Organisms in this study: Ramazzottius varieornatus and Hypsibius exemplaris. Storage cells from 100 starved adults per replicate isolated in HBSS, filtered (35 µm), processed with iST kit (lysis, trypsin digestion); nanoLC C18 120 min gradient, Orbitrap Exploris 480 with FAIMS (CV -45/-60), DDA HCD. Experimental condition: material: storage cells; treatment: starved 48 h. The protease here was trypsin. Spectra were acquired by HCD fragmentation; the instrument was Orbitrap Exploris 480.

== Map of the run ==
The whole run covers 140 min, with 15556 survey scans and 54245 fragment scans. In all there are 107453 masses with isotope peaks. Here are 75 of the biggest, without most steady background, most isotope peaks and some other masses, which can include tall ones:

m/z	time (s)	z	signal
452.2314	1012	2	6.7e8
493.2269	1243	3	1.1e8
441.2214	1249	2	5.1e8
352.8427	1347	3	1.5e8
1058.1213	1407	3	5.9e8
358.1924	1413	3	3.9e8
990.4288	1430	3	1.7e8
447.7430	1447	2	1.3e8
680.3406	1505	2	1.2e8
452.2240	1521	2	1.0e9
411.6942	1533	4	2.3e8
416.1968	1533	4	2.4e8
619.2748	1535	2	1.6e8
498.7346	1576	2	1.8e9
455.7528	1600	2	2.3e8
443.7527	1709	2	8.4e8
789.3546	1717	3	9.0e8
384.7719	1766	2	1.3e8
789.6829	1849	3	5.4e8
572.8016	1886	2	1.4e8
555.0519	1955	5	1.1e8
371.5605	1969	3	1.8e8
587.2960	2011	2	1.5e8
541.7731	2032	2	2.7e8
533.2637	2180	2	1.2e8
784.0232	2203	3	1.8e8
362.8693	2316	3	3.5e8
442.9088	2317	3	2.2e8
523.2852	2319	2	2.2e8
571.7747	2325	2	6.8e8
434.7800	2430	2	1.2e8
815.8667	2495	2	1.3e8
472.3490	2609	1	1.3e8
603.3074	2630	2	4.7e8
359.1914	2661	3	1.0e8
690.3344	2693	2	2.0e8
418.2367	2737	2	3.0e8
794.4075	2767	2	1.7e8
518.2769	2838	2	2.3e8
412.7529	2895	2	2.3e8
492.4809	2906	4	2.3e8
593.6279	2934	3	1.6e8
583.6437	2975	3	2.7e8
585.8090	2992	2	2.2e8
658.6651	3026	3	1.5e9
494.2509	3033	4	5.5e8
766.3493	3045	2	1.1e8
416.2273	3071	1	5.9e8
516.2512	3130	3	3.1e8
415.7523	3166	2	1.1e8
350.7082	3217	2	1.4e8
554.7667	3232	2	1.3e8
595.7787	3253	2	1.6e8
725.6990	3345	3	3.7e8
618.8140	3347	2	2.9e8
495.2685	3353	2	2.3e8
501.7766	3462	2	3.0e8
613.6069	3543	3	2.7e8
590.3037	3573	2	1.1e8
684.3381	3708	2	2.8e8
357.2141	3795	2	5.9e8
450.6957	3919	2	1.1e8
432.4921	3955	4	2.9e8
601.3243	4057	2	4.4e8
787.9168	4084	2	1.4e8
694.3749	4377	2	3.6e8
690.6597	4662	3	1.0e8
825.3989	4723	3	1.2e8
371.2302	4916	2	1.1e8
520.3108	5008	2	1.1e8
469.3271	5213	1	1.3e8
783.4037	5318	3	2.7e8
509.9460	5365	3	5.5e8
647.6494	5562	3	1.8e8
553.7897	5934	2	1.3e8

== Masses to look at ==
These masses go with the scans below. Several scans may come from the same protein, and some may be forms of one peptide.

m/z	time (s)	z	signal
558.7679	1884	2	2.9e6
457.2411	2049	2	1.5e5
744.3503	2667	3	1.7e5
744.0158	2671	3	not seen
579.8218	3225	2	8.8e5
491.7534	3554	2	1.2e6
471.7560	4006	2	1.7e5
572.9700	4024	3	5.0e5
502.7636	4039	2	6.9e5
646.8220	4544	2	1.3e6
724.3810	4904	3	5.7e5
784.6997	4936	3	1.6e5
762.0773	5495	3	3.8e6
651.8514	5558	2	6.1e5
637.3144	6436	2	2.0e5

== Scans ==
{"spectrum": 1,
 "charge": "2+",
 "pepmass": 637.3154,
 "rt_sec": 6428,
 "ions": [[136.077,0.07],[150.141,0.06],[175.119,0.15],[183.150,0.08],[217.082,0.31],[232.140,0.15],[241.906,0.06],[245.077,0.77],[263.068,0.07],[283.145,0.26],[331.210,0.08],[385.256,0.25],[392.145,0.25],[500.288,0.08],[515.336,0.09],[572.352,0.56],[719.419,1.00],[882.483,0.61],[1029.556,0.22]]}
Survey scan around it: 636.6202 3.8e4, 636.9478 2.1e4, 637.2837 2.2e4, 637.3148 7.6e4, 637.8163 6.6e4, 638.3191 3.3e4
Candidate: DEFYFGAIVGR
Reliability: 99%
Source protein: Aldose 1-epimerase (RvY_04795-1, A0A1D1UYG6)
What each peak is: 136.077 [imm Y], 175.119 [y(1)], 217.082 [a(2)], 232.140 [y(2)], 245.077 [b(2)], 331.210 [y(3)], 392.145 [b(3)], 572.352 [y(6)], 719.419 [y(7)], 882.483 [y(8)], 1029.556 [y(9)]

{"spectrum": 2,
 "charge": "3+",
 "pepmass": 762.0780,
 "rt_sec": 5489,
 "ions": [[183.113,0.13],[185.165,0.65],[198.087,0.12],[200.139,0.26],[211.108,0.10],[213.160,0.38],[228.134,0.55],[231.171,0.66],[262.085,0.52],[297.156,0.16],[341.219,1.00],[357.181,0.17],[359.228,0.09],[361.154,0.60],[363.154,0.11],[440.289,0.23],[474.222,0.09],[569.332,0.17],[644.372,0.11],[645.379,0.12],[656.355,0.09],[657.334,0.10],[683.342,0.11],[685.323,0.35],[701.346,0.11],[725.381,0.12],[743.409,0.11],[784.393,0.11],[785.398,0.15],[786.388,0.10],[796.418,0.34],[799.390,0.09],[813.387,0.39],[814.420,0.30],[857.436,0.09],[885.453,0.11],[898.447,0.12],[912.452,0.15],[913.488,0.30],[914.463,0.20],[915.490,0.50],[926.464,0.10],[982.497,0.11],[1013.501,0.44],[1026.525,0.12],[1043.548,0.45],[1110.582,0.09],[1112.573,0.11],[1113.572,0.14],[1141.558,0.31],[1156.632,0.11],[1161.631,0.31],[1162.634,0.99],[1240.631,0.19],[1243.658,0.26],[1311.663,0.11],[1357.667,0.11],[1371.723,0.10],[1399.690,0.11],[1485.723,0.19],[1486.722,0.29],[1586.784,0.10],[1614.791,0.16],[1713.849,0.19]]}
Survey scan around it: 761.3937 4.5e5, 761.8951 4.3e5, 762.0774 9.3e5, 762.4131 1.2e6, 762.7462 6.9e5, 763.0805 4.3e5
Candidate: IVQVESSAVQSLQGDREVQVL
Reliability: 99%
Source protein: Uncharacterized protein (RvY_16375-1, A0A1D1VZI1)
What each peak is: 185.165 [a(2)], 200.139 [int. VQ-28], 213.160 [b(2)], 228.134 [int. VQ], 231.171 [y(2)], 341.219 [b(3)], 359.228 [y(3)], 440.289 [b(4)], 569.332 [b(5)], 656.355 [b(6)], 725.381 [b(7)-18], 796.418 [b(8)-18], 914.463 [y(17)-17^2+], 915.490 [y(8)], 1026.525 [y(9)-17], 1043.548 [y(9)], 1110.582 [b(11)-18], 1156.632 [y(10)], 1243.658 [y(11)], 1371.723 [y(12)]

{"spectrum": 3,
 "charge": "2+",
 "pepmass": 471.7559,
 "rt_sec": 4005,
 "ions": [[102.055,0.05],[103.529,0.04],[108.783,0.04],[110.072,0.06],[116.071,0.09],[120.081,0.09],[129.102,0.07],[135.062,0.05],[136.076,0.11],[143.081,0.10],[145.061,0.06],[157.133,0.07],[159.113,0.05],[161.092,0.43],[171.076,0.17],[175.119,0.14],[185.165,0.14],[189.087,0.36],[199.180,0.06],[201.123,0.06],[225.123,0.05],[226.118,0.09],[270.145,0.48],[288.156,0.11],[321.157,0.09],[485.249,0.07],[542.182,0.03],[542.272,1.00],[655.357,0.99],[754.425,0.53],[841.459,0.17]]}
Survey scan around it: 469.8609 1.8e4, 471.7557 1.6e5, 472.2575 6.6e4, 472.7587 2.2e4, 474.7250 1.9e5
Candidate: TSVIGFYR
Reliability: 99%
Source protein: Uncharacterized protein (RvY_16375-1, A0A1D1VZI1)
What each peak is: 120.081 [imm F], 136.076 [imm Y], 161.092 [a(2)], 171.076 [b(2)-18], 175.119 [y(1)], 189.087 [b(2)], 270.145 [b(3)-18], 288.156 [b(3)], 321.157 [y(2)-17], 485.249 [y(3)], 542.272 [y(4)], 655.357 [y(5)], 754.425 [y(6)], 841.459 [y(7)]

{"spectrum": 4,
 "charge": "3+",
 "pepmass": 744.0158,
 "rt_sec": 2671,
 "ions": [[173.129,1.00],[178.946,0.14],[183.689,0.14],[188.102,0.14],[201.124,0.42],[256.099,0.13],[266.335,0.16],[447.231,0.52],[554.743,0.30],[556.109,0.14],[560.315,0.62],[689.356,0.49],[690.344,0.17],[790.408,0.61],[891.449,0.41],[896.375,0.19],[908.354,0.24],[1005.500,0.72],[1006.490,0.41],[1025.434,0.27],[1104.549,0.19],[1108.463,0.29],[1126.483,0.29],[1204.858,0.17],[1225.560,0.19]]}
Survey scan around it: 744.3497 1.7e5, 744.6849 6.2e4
Candidate: SIEGSGHGGNETVNTTELSGGAR
Reliability: 90%
Source protein: Dynamin (RvY_09019-1, A0A1D1VFV7)
What each peak is: 173.129 [a(2)], 201.124 [b(2)], 447.231 [y(5)], 554.743 [b(12)-18^2+], 560.315 [y(6)], 689.356 [y(7)], 790.408 [y(8)], 891.449 [y(9)], 896.375 [b(10)], 1005.500 [y(10)], 1025.434 [b(11)], 1104.549 [y(11)], 1108.463 [b(12)-18], 1126.483 [b(12)], 1225.560 [b(13)]

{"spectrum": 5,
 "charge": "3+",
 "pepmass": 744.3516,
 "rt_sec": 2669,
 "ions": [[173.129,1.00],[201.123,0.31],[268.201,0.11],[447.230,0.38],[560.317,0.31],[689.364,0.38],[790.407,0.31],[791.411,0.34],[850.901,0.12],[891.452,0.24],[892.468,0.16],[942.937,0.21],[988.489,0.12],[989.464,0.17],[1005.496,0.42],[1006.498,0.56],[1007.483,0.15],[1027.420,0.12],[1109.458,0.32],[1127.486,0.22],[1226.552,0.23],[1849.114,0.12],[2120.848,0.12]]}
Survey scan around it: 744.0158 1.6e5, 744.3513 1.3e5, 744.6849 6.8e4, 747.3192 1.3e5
Candidate: SIEGSGHGGNETVNTTELSGGAR at M+1
Reliability: 85%
Source protein: Dynamin (RvY_09019-1, A0A1D1VFV7)
What each peak is: 173.129 [a(2)], 201.123 [b(2)], 447.230 [y(5)], 560.317 [y(6)], 689.364 [y(7)], 790.407 [y(8)], 791.411 [y(8) 13C], 891.452 [y(9)], 1005.496 [y(10)], 1006.498 [y(10) 13C], 1109.458 [b(12)-17]

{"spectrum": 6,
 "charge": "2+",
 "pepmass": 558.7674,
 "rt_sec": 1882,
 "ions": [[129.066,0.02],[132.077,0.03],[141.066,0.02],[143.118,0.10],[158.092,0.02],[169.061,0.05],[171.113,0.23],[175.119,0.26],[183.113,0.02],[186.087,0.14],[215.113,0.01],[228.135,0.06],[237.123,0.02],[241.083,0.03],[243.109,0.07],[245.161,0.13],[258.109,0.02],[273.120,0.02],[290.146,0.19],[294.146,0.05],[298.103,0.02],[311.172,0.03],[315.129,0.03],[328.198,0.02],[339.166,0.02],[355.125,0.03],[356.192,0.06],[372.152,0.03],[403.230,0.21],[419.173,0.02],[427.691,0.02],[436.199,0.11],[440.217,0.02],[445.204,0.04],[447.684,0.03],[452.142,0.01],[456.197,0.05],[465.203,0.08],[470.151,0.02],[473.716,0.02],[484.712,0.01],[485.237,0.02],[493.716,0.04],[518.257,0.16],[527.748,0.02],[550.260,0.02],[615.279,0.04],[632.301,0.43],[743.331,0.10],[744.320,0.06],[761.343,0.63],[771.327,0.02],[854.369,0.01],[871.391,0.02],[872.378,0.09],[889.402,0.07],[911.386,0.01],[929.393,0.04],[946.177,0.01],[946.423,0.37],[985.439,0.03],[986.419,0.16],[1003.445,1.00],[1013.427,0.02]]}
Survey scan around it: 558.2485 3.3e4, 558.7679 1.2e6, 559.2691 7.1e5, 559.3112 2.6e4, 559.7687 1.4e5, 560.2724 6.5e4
Candidate: LGGQENDIDR
Reliability: 99%
Source protein: Uncharacterized protein (RvY_16375-1, A0A1D1VZI1)
What each peak is: 143.118 [a(2)], 158.092 [y(1)-17], 171.113 [b(2)], 175.119 [y(1)], 186.087 [int. GQ], 228.135 [b(3)], 243.109 [int. GGQ], 258.109 [int. QE], 273.120 [y(2)-17], 290.146 [y(2)], 315.129 [int. GQE], 328.198 [a(4)], 339.166 [b(4)-17], 356.192 [b(4)], 372.152 [int. QEN], 403.230 [y(3)], 436.199 [y(7)-18^2+], 445.204 [y(7)^2+], 465.203 [y(8)-17^2+], 473.716 [y(8)^2+], 485.237 [b(5)], 493.716 [y(9)-17^2+], 518.257 [y(4)], 550.260 [p-17^2+], 615.279 [y(5)-17], 632.301 [y(5)], 743.331 [y(6)-18], 744.320 [y(6)-17], 761.343 [y(6)], 871.391 [y(7)-18], 872.378 [y(7)-17], 889.402 [y(7)], 929.393 [y(8)-17], 946.423 [y(8)], 985.439 [y(9)-18], 986.419 [y(9)-17], 1003.445 [y(9)]

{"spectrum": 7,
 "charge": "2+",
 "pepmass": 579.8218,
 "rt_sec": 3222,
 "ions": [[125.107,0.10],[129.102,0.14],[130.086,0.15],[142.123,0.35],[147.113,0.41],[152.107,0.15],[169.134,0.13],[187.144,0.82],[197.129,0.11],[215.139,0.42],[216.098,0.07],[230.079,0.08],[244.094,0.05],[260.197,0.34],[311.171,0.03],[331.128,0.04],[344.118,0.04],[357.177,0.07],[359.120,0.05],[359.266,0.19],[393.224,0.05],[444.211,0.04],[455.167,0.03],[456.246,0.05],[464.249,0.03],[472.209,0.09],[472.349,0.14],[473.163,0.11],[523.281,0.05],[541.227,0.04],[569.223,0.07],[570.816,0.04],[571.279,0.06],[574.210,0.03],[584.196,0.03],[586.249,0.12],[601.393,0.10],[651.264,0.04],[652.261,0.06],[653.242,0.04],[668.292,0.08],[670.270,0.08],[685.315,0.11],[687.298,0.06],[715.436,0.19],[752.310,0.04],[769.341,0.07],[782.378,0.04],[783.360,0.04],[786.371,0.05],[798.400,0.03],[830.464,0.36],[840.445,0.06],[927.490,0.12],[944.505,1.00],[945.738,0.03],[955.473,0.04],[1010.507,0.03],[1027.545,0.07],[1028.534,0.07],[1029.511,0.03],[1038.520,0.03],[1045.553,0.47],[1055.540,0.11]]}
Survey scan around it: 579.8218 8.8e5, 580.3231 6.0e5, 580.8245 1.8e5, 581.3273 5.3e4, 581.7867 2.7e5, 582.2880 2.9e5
Candidate: LTNDNELVIK
Reliability: 99%
Source protein: Aldose 1-epimerase (RvY_04795-1, A0A1D1UYG6)
What each peak is: 129.102 [y(1)-18], 130.086 [y(1)-17], 147.113 [y(1)], 187.144 [a(2)], 197.129 [b(2)-18], 215.139 [b(2)], 216.098 [int. TN], 230.079 [int. ND], 244.094 [int. NE], 260.197 [y(2)], 311.171 [b(3)-18], 331.128 [int. TND], 344.118 [int. NDN], 357.177 [int. NEL], 359.120 [int. DNE], 359.266 [y(3)], 444.211 [b(4)], 456.246 [int. NELV], 472.349 [y(4)], 473.163 [int. NDNE], 523.281 [y(9)^2+], 541.227 [b(5)-17], 570.816 [p-18^2+], 601.393 [y(5)], 670.270 [b(6)-17], 687.298 [b(6)], 715.436 [y(6)], 783.360 [b(7)-17], 830.464 [y(7)], 944.505 [y(8)], 1027.545 [y(9)-18], 1028.534 [y(9)-17], 1045.553 [y(9)]

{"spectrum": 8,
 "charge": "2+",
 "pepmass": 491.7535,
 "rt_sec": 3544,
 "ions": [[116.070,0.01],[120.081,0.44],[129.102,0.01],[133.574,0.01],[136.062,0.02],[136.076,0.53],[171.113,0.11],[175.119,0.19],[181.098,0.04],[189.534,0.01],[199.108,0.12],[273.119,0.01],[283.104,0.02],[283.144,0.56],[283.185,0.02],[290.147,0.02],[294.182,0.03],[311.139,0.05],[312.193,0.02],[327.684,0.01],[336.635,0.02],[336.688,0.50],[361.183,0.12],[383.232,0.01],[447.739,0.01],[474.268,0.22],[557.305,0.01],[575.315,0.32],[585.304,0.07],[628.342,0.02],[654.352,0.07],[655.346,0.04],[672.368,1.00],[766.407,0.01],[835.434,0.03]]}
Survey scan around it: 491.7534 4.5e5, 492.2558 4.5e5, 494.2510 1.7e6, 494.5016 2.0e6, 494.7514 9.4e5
Candidate: FYPTIADR
Reliability: 99%
Source protein: Uncharacterized protein (RvY_16375-1, A0A1D1VZI1)
What each peak is: 120.081 [imm F], 136.076 [imm Y], 171.113 [int. PT-28], 175.119 [y(1)], 181.098 [int. PT-18], 199.108 [int. PT], 273.119 [y(2)-17], 283.144 [a(2)], 290.147 [y(2)], 294.182 [int. PTI-18], 311.139 [b(2)], 312.193 [int. PTI], 327.684 [y(6)-18^2+], 336.688 [y(6)^2+], 361.183 [y(3)], 383.232 [int. PTIA], 474.268 [y(4)], 557.305 [y(5)-18], 575.315 [y(5)], 654.352 [y(6)-18], 655.346 [y(6)-17], 672.368 [y(6)], 835.434 [y(7)]

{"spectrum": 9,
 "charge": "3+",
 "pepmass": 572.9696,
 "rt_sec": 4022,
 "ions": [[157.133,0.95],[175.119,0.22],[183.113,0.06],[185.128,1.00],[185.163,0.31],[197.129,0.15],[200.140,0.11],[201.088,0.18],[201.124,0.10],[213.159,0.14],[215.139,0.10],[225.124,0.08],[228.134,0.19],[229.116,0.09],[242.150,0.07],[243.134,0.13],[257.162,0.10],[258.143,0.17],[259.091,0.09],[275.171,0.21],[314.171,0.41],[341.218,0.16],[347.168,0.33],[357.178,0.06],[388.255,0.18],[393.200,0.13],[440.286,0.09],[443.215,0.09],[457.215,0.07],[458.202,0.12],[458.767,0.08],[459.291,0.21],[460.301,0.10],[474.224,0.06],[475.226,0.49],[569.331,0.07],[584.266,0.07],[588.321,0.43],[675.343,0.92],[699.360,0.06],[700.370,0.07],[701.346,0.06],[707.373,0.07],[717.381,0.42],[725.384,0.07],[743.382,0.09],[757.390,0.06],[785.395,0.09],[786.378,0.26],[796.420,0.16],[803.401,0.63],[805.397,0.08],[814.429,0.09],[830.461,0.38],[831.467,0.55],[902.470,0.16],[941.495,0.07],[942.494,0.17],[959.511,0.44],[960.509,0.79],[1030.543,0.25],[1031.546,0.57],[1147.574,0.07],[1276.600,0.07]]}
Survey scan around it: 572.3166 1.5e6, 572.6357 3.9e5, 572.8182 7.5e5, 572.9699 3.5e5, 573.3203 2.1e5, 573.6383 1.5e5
Candidate: IVQVESSAVQSLQGDR at M+1
Reliability: 99%
Source protein: Uncharacterized protein (RvY_16375-1, A0A1D1VZI1)
What each peak is: 175.119 [y(1)], 185.163 [a(2)], 213.159 [b(2)], 258.143 [int. SAV], 341.218 [b(3)], 347.168 [y(3)], 357.178 [int. QVE], 393.200 [y(7)-18^2+], 440.286 [b(4)], 457.215 [y(4)-18], 458.202 [y(4)-17], 475.226 [y(4)], 569.331 [b(5)], 675.343 [y(6)], 725.384 [b(7)-18], 743.382 [b(7)], 785.395 [y(7)-18], 786.378 [y(7)-17], 796.420 [b(8)-18], 803.401 [y(7)], 814.429 [b(8)], 902.470 [y(8)], 1147.574 [y(11)], 1276.600 [y(12)]

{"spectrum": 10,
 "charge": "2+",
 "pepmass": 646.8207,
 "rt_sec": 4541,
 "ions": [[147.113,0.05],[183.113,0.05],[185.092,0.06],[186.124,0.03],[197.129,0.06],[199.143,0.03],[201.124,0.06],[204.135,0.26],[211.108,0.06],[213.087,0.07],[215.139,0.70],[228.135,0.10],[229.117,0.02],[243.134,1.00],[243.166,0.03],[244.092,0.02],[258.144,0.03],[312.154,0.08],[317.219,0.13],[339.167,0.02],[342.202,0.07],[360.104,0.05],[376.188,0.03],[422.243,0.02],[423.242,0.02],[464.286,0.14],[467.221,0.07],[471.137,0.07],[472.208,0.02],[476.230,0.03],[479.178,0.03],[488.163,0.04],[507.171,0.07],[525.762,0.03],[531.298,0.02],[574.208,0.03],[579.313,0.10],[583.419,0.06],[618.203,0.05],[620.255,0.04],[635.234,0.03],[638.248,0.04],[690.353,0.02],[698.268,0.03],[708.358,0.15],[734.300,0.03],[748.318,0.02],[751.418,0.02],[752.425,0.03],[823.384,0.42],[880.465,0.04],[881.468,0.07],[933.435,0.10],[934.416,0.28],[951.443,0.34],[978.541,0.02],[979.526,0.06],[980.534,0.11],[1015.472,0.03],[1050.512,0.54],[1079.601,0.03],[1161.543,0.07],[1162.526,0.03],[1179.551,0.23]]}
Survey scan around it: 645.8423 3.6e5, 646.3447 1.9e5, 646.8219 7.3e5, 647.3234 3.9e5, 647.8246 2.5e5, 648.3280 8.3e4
Candidate: IEVQDEDFLGK
Reliability: 99%
Source protein: Uncharacterized protein (RvY_16375-1, A0A1D1VZI1)
What each peak is: 147.113 [y(1)], 186.124 [y(2)-18], 201.124 [int. EV-28], 204.135 [y(2)], 211.108 [int. EV-18], 215.139 [a(2)], 228.135 [int. VQ], 229.117 [int. EV], 243.134 [b(2)], 244.092 [int. QD], 317.219 [y(3)], 342.202 [b(3)], 360.104 [int. DED], 376.188 [int. DFL], 464.286 [y(4)], 467.221 [y(8)-18^2+], 472.208 [int. EVQD], 476.230 [y(8)^2+], 488.163 [int. QDED], 507.171 [int. DEDF], 525.762 [y(9)^2+], 579.313 [y(5)], 690.353 [y(6)-18], 708.358 [y(6)], 823.384 [y(7)], 933.435 [y(8)-18], 934.416 [y(8)-17], 951.443 [y(8)], 1050.512 [y(9)], 1161.543 [y(10)-18], 1162.526 [y(10)-17], 1179.551 [y(10)]

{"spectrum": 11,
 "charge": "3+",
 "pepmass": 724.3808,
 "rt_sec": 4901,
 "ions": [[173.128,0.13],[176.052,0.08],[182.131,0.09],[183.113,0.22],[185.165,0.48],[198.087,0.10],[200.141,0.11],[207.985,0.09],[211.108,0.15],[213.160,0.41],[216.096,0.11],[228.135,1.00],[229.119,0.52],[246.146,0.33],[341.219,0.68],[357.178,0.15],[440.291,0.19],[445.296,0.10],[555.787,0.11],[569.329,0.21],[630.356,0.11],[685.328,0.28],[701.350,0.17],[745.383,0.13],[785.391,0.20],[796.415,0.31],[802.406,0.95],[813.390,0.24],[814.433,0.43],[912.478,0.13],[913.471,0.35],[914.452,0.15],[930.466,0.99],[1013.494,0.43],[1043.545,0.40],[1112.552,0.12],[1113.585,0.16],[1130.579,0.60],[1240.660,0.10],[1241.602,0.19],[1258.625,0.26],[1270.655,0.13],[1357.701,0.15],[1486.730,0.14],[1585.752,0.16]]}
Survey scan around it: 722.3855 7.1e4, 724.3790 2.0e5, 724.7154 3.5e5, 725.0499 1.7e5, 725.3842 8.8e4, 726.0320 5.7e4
Relative to scan 2, this peptide measures about 113.09 Da lighter. Recurring here: scan 2's b(2), b(3), b(4) and b(5). Moved by the same mass: scan 2's y(8) to 802.406 (y(7) here), y(9) to 930.466 (y(8) here), y(10) to 1043.545 (y(9) here), y(11) to 1130.579 (y(10) here), y(12) to 1258.625 (y(11) here).
Candidate: IVQVESSAVQSLQGDREVQV
Reliability: 99%
Source protein: Uncharacterized protein (RvY_16375-1, A0A1D1VZI1)
What each peak is: 185.165 [a(2)], 198.087 [int. QS-18], 213.160 [b(2)], 216.096 [int. QS], 228.135 [y(2)-18], 229.119 [y(2)-17], 246.146 [y(2)], 341.219 [b(3)], 357.178 [int. QVE], 440.291 [b(4)], 569.329 [b(5)], 630.356 [y(5)], 745.383 [y(6)], 785.391 [y(7)-17], 796.415 [b(8)-18], 802.406 [y(7)], 814.433 [b(8)], 930.466 [y(8)], 1043.545 [y(9)], 1130.579 [y(10)], 1241.602 [y(11)-17], 1258.625 [y(11)], 1357.701 [y(12)]

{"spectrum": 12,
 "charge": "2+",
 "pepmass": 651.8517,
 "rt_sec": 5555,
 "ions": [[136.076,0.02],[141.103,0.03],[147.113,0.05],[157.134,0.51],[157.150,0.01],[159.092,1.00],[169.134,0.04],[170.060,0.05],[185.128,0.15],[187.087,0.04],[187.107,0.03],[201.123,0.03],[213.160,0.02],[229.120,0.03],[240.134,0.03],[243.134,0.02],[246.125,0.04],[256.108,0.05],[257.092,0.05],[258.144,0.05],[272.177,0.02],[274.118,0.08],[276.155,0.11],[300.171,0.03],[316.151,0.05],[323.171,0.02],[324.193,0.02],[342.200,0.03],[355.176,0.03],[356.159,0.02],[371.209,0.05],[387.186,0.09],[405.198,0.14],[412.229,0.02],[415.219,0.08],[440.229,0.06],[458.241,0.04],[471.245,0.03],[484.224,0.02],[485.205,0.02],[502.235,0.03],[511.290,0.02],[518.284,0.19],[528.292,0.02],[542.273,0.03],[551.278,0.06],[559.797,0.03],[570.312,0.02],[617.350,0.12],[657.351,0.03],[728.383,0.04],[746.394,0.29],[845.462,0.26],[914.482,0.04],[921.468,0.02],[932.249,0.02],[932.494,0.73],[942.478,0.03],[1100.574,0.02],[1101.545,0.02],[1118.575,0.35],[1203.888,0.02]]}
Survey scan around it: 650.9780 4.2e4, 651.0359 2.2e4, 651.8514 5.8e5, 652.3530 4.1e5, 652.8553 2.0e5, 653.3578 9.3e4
Candidate: ALWSVEVIEEK
Reliability: 99%
Source protein: Aldose 1-epimerase (RvY_04795-1, A0A1D1UYG6)
What each peak is: 147.113 [y(1)], 157.134 [a(2)], 159.092 [imm W], 185.128 [b(2)], 187.107 [int. SV], 201.123 [int. VE-28], 213.160 [int. VI], 229.120 [int. VE], 243.134 [int. IE], 246.125 [int. WS-28], 256.108 [int. WS-18], 258.144 [y(2)-18], 274.118 [int. WS], 276.155 [y(2)], 300.171 [y(5)-18^2+], 316.151 [int. SVE], 324.193 [int. EVI-18], 342.200 [int. EVI], 371.209 [b(3)], 387.186 [y(3)-18], 405.198 [y(3)], 415.219 [int. SVEV], 440.229 [b(4)-18], 458.241 [b(4)], 471.245 [int. EVIE], 518.284 [y(4)], 551.278 [y(9)-17^2+], 559.797 [y(9)^2+], 617.350 [y(5)], 728.383 [y(6)-18], 746.394 [y(6)], 845.462 [y(7)], 914.482 [y(8)-18], 932.494 [y(8)], 1100.574 [y(9)-18], 1101.545 [y(9)-17], 1118.575 [y(9)]

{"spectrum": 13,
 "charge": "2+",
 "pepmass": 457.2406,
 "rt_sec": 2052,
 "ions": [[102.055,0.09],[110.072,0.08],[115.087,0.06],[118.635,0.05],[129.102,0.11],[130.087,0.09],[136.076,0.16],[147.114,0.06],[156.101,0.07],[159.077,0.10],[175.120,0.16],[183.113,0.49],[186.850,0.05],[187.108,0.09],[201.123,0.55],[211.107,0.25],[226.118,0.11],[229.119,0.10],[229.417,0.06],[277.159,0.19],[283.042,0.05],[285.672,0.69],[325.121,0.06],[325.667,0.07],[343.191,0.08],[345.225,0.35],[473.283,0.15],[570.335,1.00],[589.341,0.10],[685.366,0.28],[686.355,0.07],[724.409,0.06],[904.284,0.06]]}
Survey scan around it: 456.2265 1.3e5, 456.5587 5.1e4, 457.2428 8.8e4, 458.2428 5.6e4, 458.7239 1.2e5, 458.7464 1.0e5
Candidate: EVDPQGIR
Reliability: 50%
Other possibilities: EVDPQGLR (50%)
Mass alone cannot separate the I and L versions.
Source protein: Dynamin (RvY_09019-1, A0A1D1VFV7)
What each peak is for the first candidate: 102.055 [a(1)], 175.120 [y(1)], 201.123 [a(2)], 211.107 [b(2)-18], 226.118 [int. PQ], 229.119 [b(2)], 277.159 [y(5)-17^2+], 285.672 [y(5)^2+], 345.225 [y(3)], 473.283 [y(4)], 570.335 [y(5)], 685.366 [y(6)]

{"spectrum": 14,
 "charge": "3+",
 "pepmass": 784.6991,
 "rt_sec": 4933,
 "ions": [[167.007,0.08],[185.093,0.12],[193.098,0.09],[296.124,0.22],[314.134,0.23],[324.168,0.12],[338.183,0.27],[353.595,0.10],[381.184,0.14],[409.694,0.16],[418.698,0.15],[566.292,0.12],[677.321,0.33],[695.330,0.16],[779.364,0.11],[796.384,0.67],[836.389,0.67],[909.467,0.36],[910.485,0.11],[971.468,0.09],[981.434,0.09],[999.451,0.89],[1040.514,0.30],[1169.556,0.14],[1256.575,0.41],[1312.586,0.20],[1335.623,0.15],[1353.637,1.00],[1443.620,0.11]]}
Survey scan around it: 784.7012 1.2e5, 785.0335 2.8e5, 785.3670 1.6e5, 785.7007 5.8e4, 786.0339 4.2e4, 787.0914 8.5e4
Candidate: HVSPAGTEGYPSEMLTEVEYR
Reliability: 99%
Source protein: Aldose 1-epimerase (RvY_04795-1, A0A1D1UYG6)
What each peak is: 185.093 [int. SP], 296.124 [int. PSE-18], 314.134 [int. PSE], 324.168 [b(3)], 338.183 [y(2)], 381.184 [b(8)-18^2+], 409.694 [b(9)-18^2+], 418.698 [b(9)^2+], 566.292 [y(4)], 677.321 [y(11)^2+], 695.330 [y(5)], 779.364 [b(8)], 796.384 [y(6)], 836.389 [b(9)], 909.467 [y(7)], 981.434 [b(10)-18], 999.451 [b(10)], 1040.514 [y(8)], 1169.556 [y(9)], 1256.575 [y(10)], 1312.586 [b(13)], 1335.623 [y(11)-18], 1353.637 [y(11)], 1443.620 [b(14)]

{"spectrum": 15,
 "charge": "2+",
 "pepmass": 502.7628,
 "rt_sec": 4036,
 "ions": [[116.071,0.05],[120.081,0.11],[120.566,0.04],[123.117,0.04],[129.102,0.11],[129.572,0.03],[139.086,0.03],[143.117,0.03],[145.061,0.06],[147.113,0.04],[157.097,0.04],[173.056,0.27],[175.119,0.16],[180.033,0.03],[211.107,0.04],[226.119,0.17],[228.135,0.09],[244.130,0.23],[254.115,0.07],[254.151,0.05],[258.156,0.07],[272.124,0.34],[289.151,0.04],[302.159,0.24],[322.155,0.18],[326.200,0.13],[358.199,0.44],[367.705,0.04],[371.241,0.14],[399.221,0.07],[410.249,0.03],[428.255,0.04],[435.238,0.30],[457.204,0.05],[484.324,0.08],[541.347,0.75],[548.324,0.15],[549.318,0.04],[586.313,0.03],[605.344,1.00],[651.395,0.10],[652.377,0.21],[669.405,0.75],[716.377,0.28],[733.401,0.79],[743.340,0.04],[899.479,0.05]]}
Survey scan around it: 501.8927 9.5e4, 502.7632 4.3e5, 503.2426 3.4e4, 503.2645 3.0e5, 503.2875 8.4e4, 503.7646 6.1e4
Candidate: DGVQGLLM(+15.99)R
Reliability: 99%
Source protein: Aldose 1-epimerase (RvY_04795-1, A0A1D1UYG6)
What each peak is: 129.102 [int. GV-28], 145.061 [a(2)], 157.097 [int. GV], 173.056 [b(2)], 175.119 [y(1)], 228.135 [int. VQ], 244.130 [a(3)], 254.115 [b(3)-18], 258.156 [y(2)-64], 272.124 [b(3)], 322.155 [y(2)], 371.241 [y(3)-64], 435.238 [y(3)], 457.204 [b(5)], 484.324 [y(4)-64], 541.347 [y(5)-64], 548.324 [y(4)], 605.344 [y(5)], 669.405 [y(6)-64], 716.377 [y(6)-17], 733.401 [y(6)]

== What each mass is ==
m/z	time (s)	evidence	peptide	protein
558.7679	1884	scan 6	LGGQENDIDR	Uncharacterized protein (A0A1D1VZI1)
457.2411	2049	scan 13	EVDPQGIR (I or L uncertain)	Dynamin (A0A1D1VFV7)
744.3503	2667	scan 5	SIEGSGHGGNETVNTTELSGGAR at M+1	Dynamin (A0A1D1VFV7)
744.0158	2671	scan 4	SIEGSGHGGNETVNTTELSGGAR	Dynamin (A0A1D1VFV7)
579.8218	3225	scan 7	LTNDNELVIK	Aldose 1-epimerase (A0A1D1UYG6)
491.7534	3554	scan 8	FYPTIADR	Uncharacterized protein (A0A1D1VZI1)
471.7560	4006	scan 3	TSVIGFYR	Uncharacterized protein (A0A1D1VZI1)
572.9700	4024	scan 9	IVQVESSAVQSLQGDR at M+1	Uncharacterized protein (A0A1D1VZI1)
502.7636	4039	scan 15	DGVQGLLM(+15.99)R	Aldose 1-epimerase (A0A1D1UYG6)
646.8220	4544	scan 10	IEVQDEDFLGK	Uncharacterized protein (A0A1D1VZI1)
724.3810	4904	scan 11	IVQVESSAVQSLQGDREVQV	Uncharacterized protein (A0A1D1VZI1)
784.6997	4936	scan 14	HVSPAGTEGYPSEMLTEVEYR	Aldose 1-epimerase (A0A1D1UYG6)
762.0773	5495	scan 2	IVQVESSAVQSLQGDREVQVL	Uncharacterized protein (A0A1D1VZI1)
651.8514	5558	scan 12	ALWSVEVIEEK	Aldose 1-epimerase (A0A1D1UYG6)
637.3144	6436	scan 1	DEFYFGAIVGR	Aldose 1-epimerase (A0A1D1UYG6)

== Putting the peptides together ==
- Scans 1, 7, 12, 14 and 15: 5 peptides of Aldose 1-epimerase (RvY_04795-1, A0A1D1UYG6). These scans cover residues 88-98 and 136-186 of its 385 residues.
- Scans 2, 3, 6, 8, 9, 10 and 11: 7 peptides of Uncharacterized protein (RvY_16375-1, A0A1D1VZI1). These scans cover residues 24-31, 117-127, 138-155 and 206-226 of its 226 residues.
- Scans 4, 5 and 13: 2 peptides of Dynamin (RvY_09019-1, A0A1D1VFV7). These scans cover residues 196-203 and 347-369 of its 895 residues.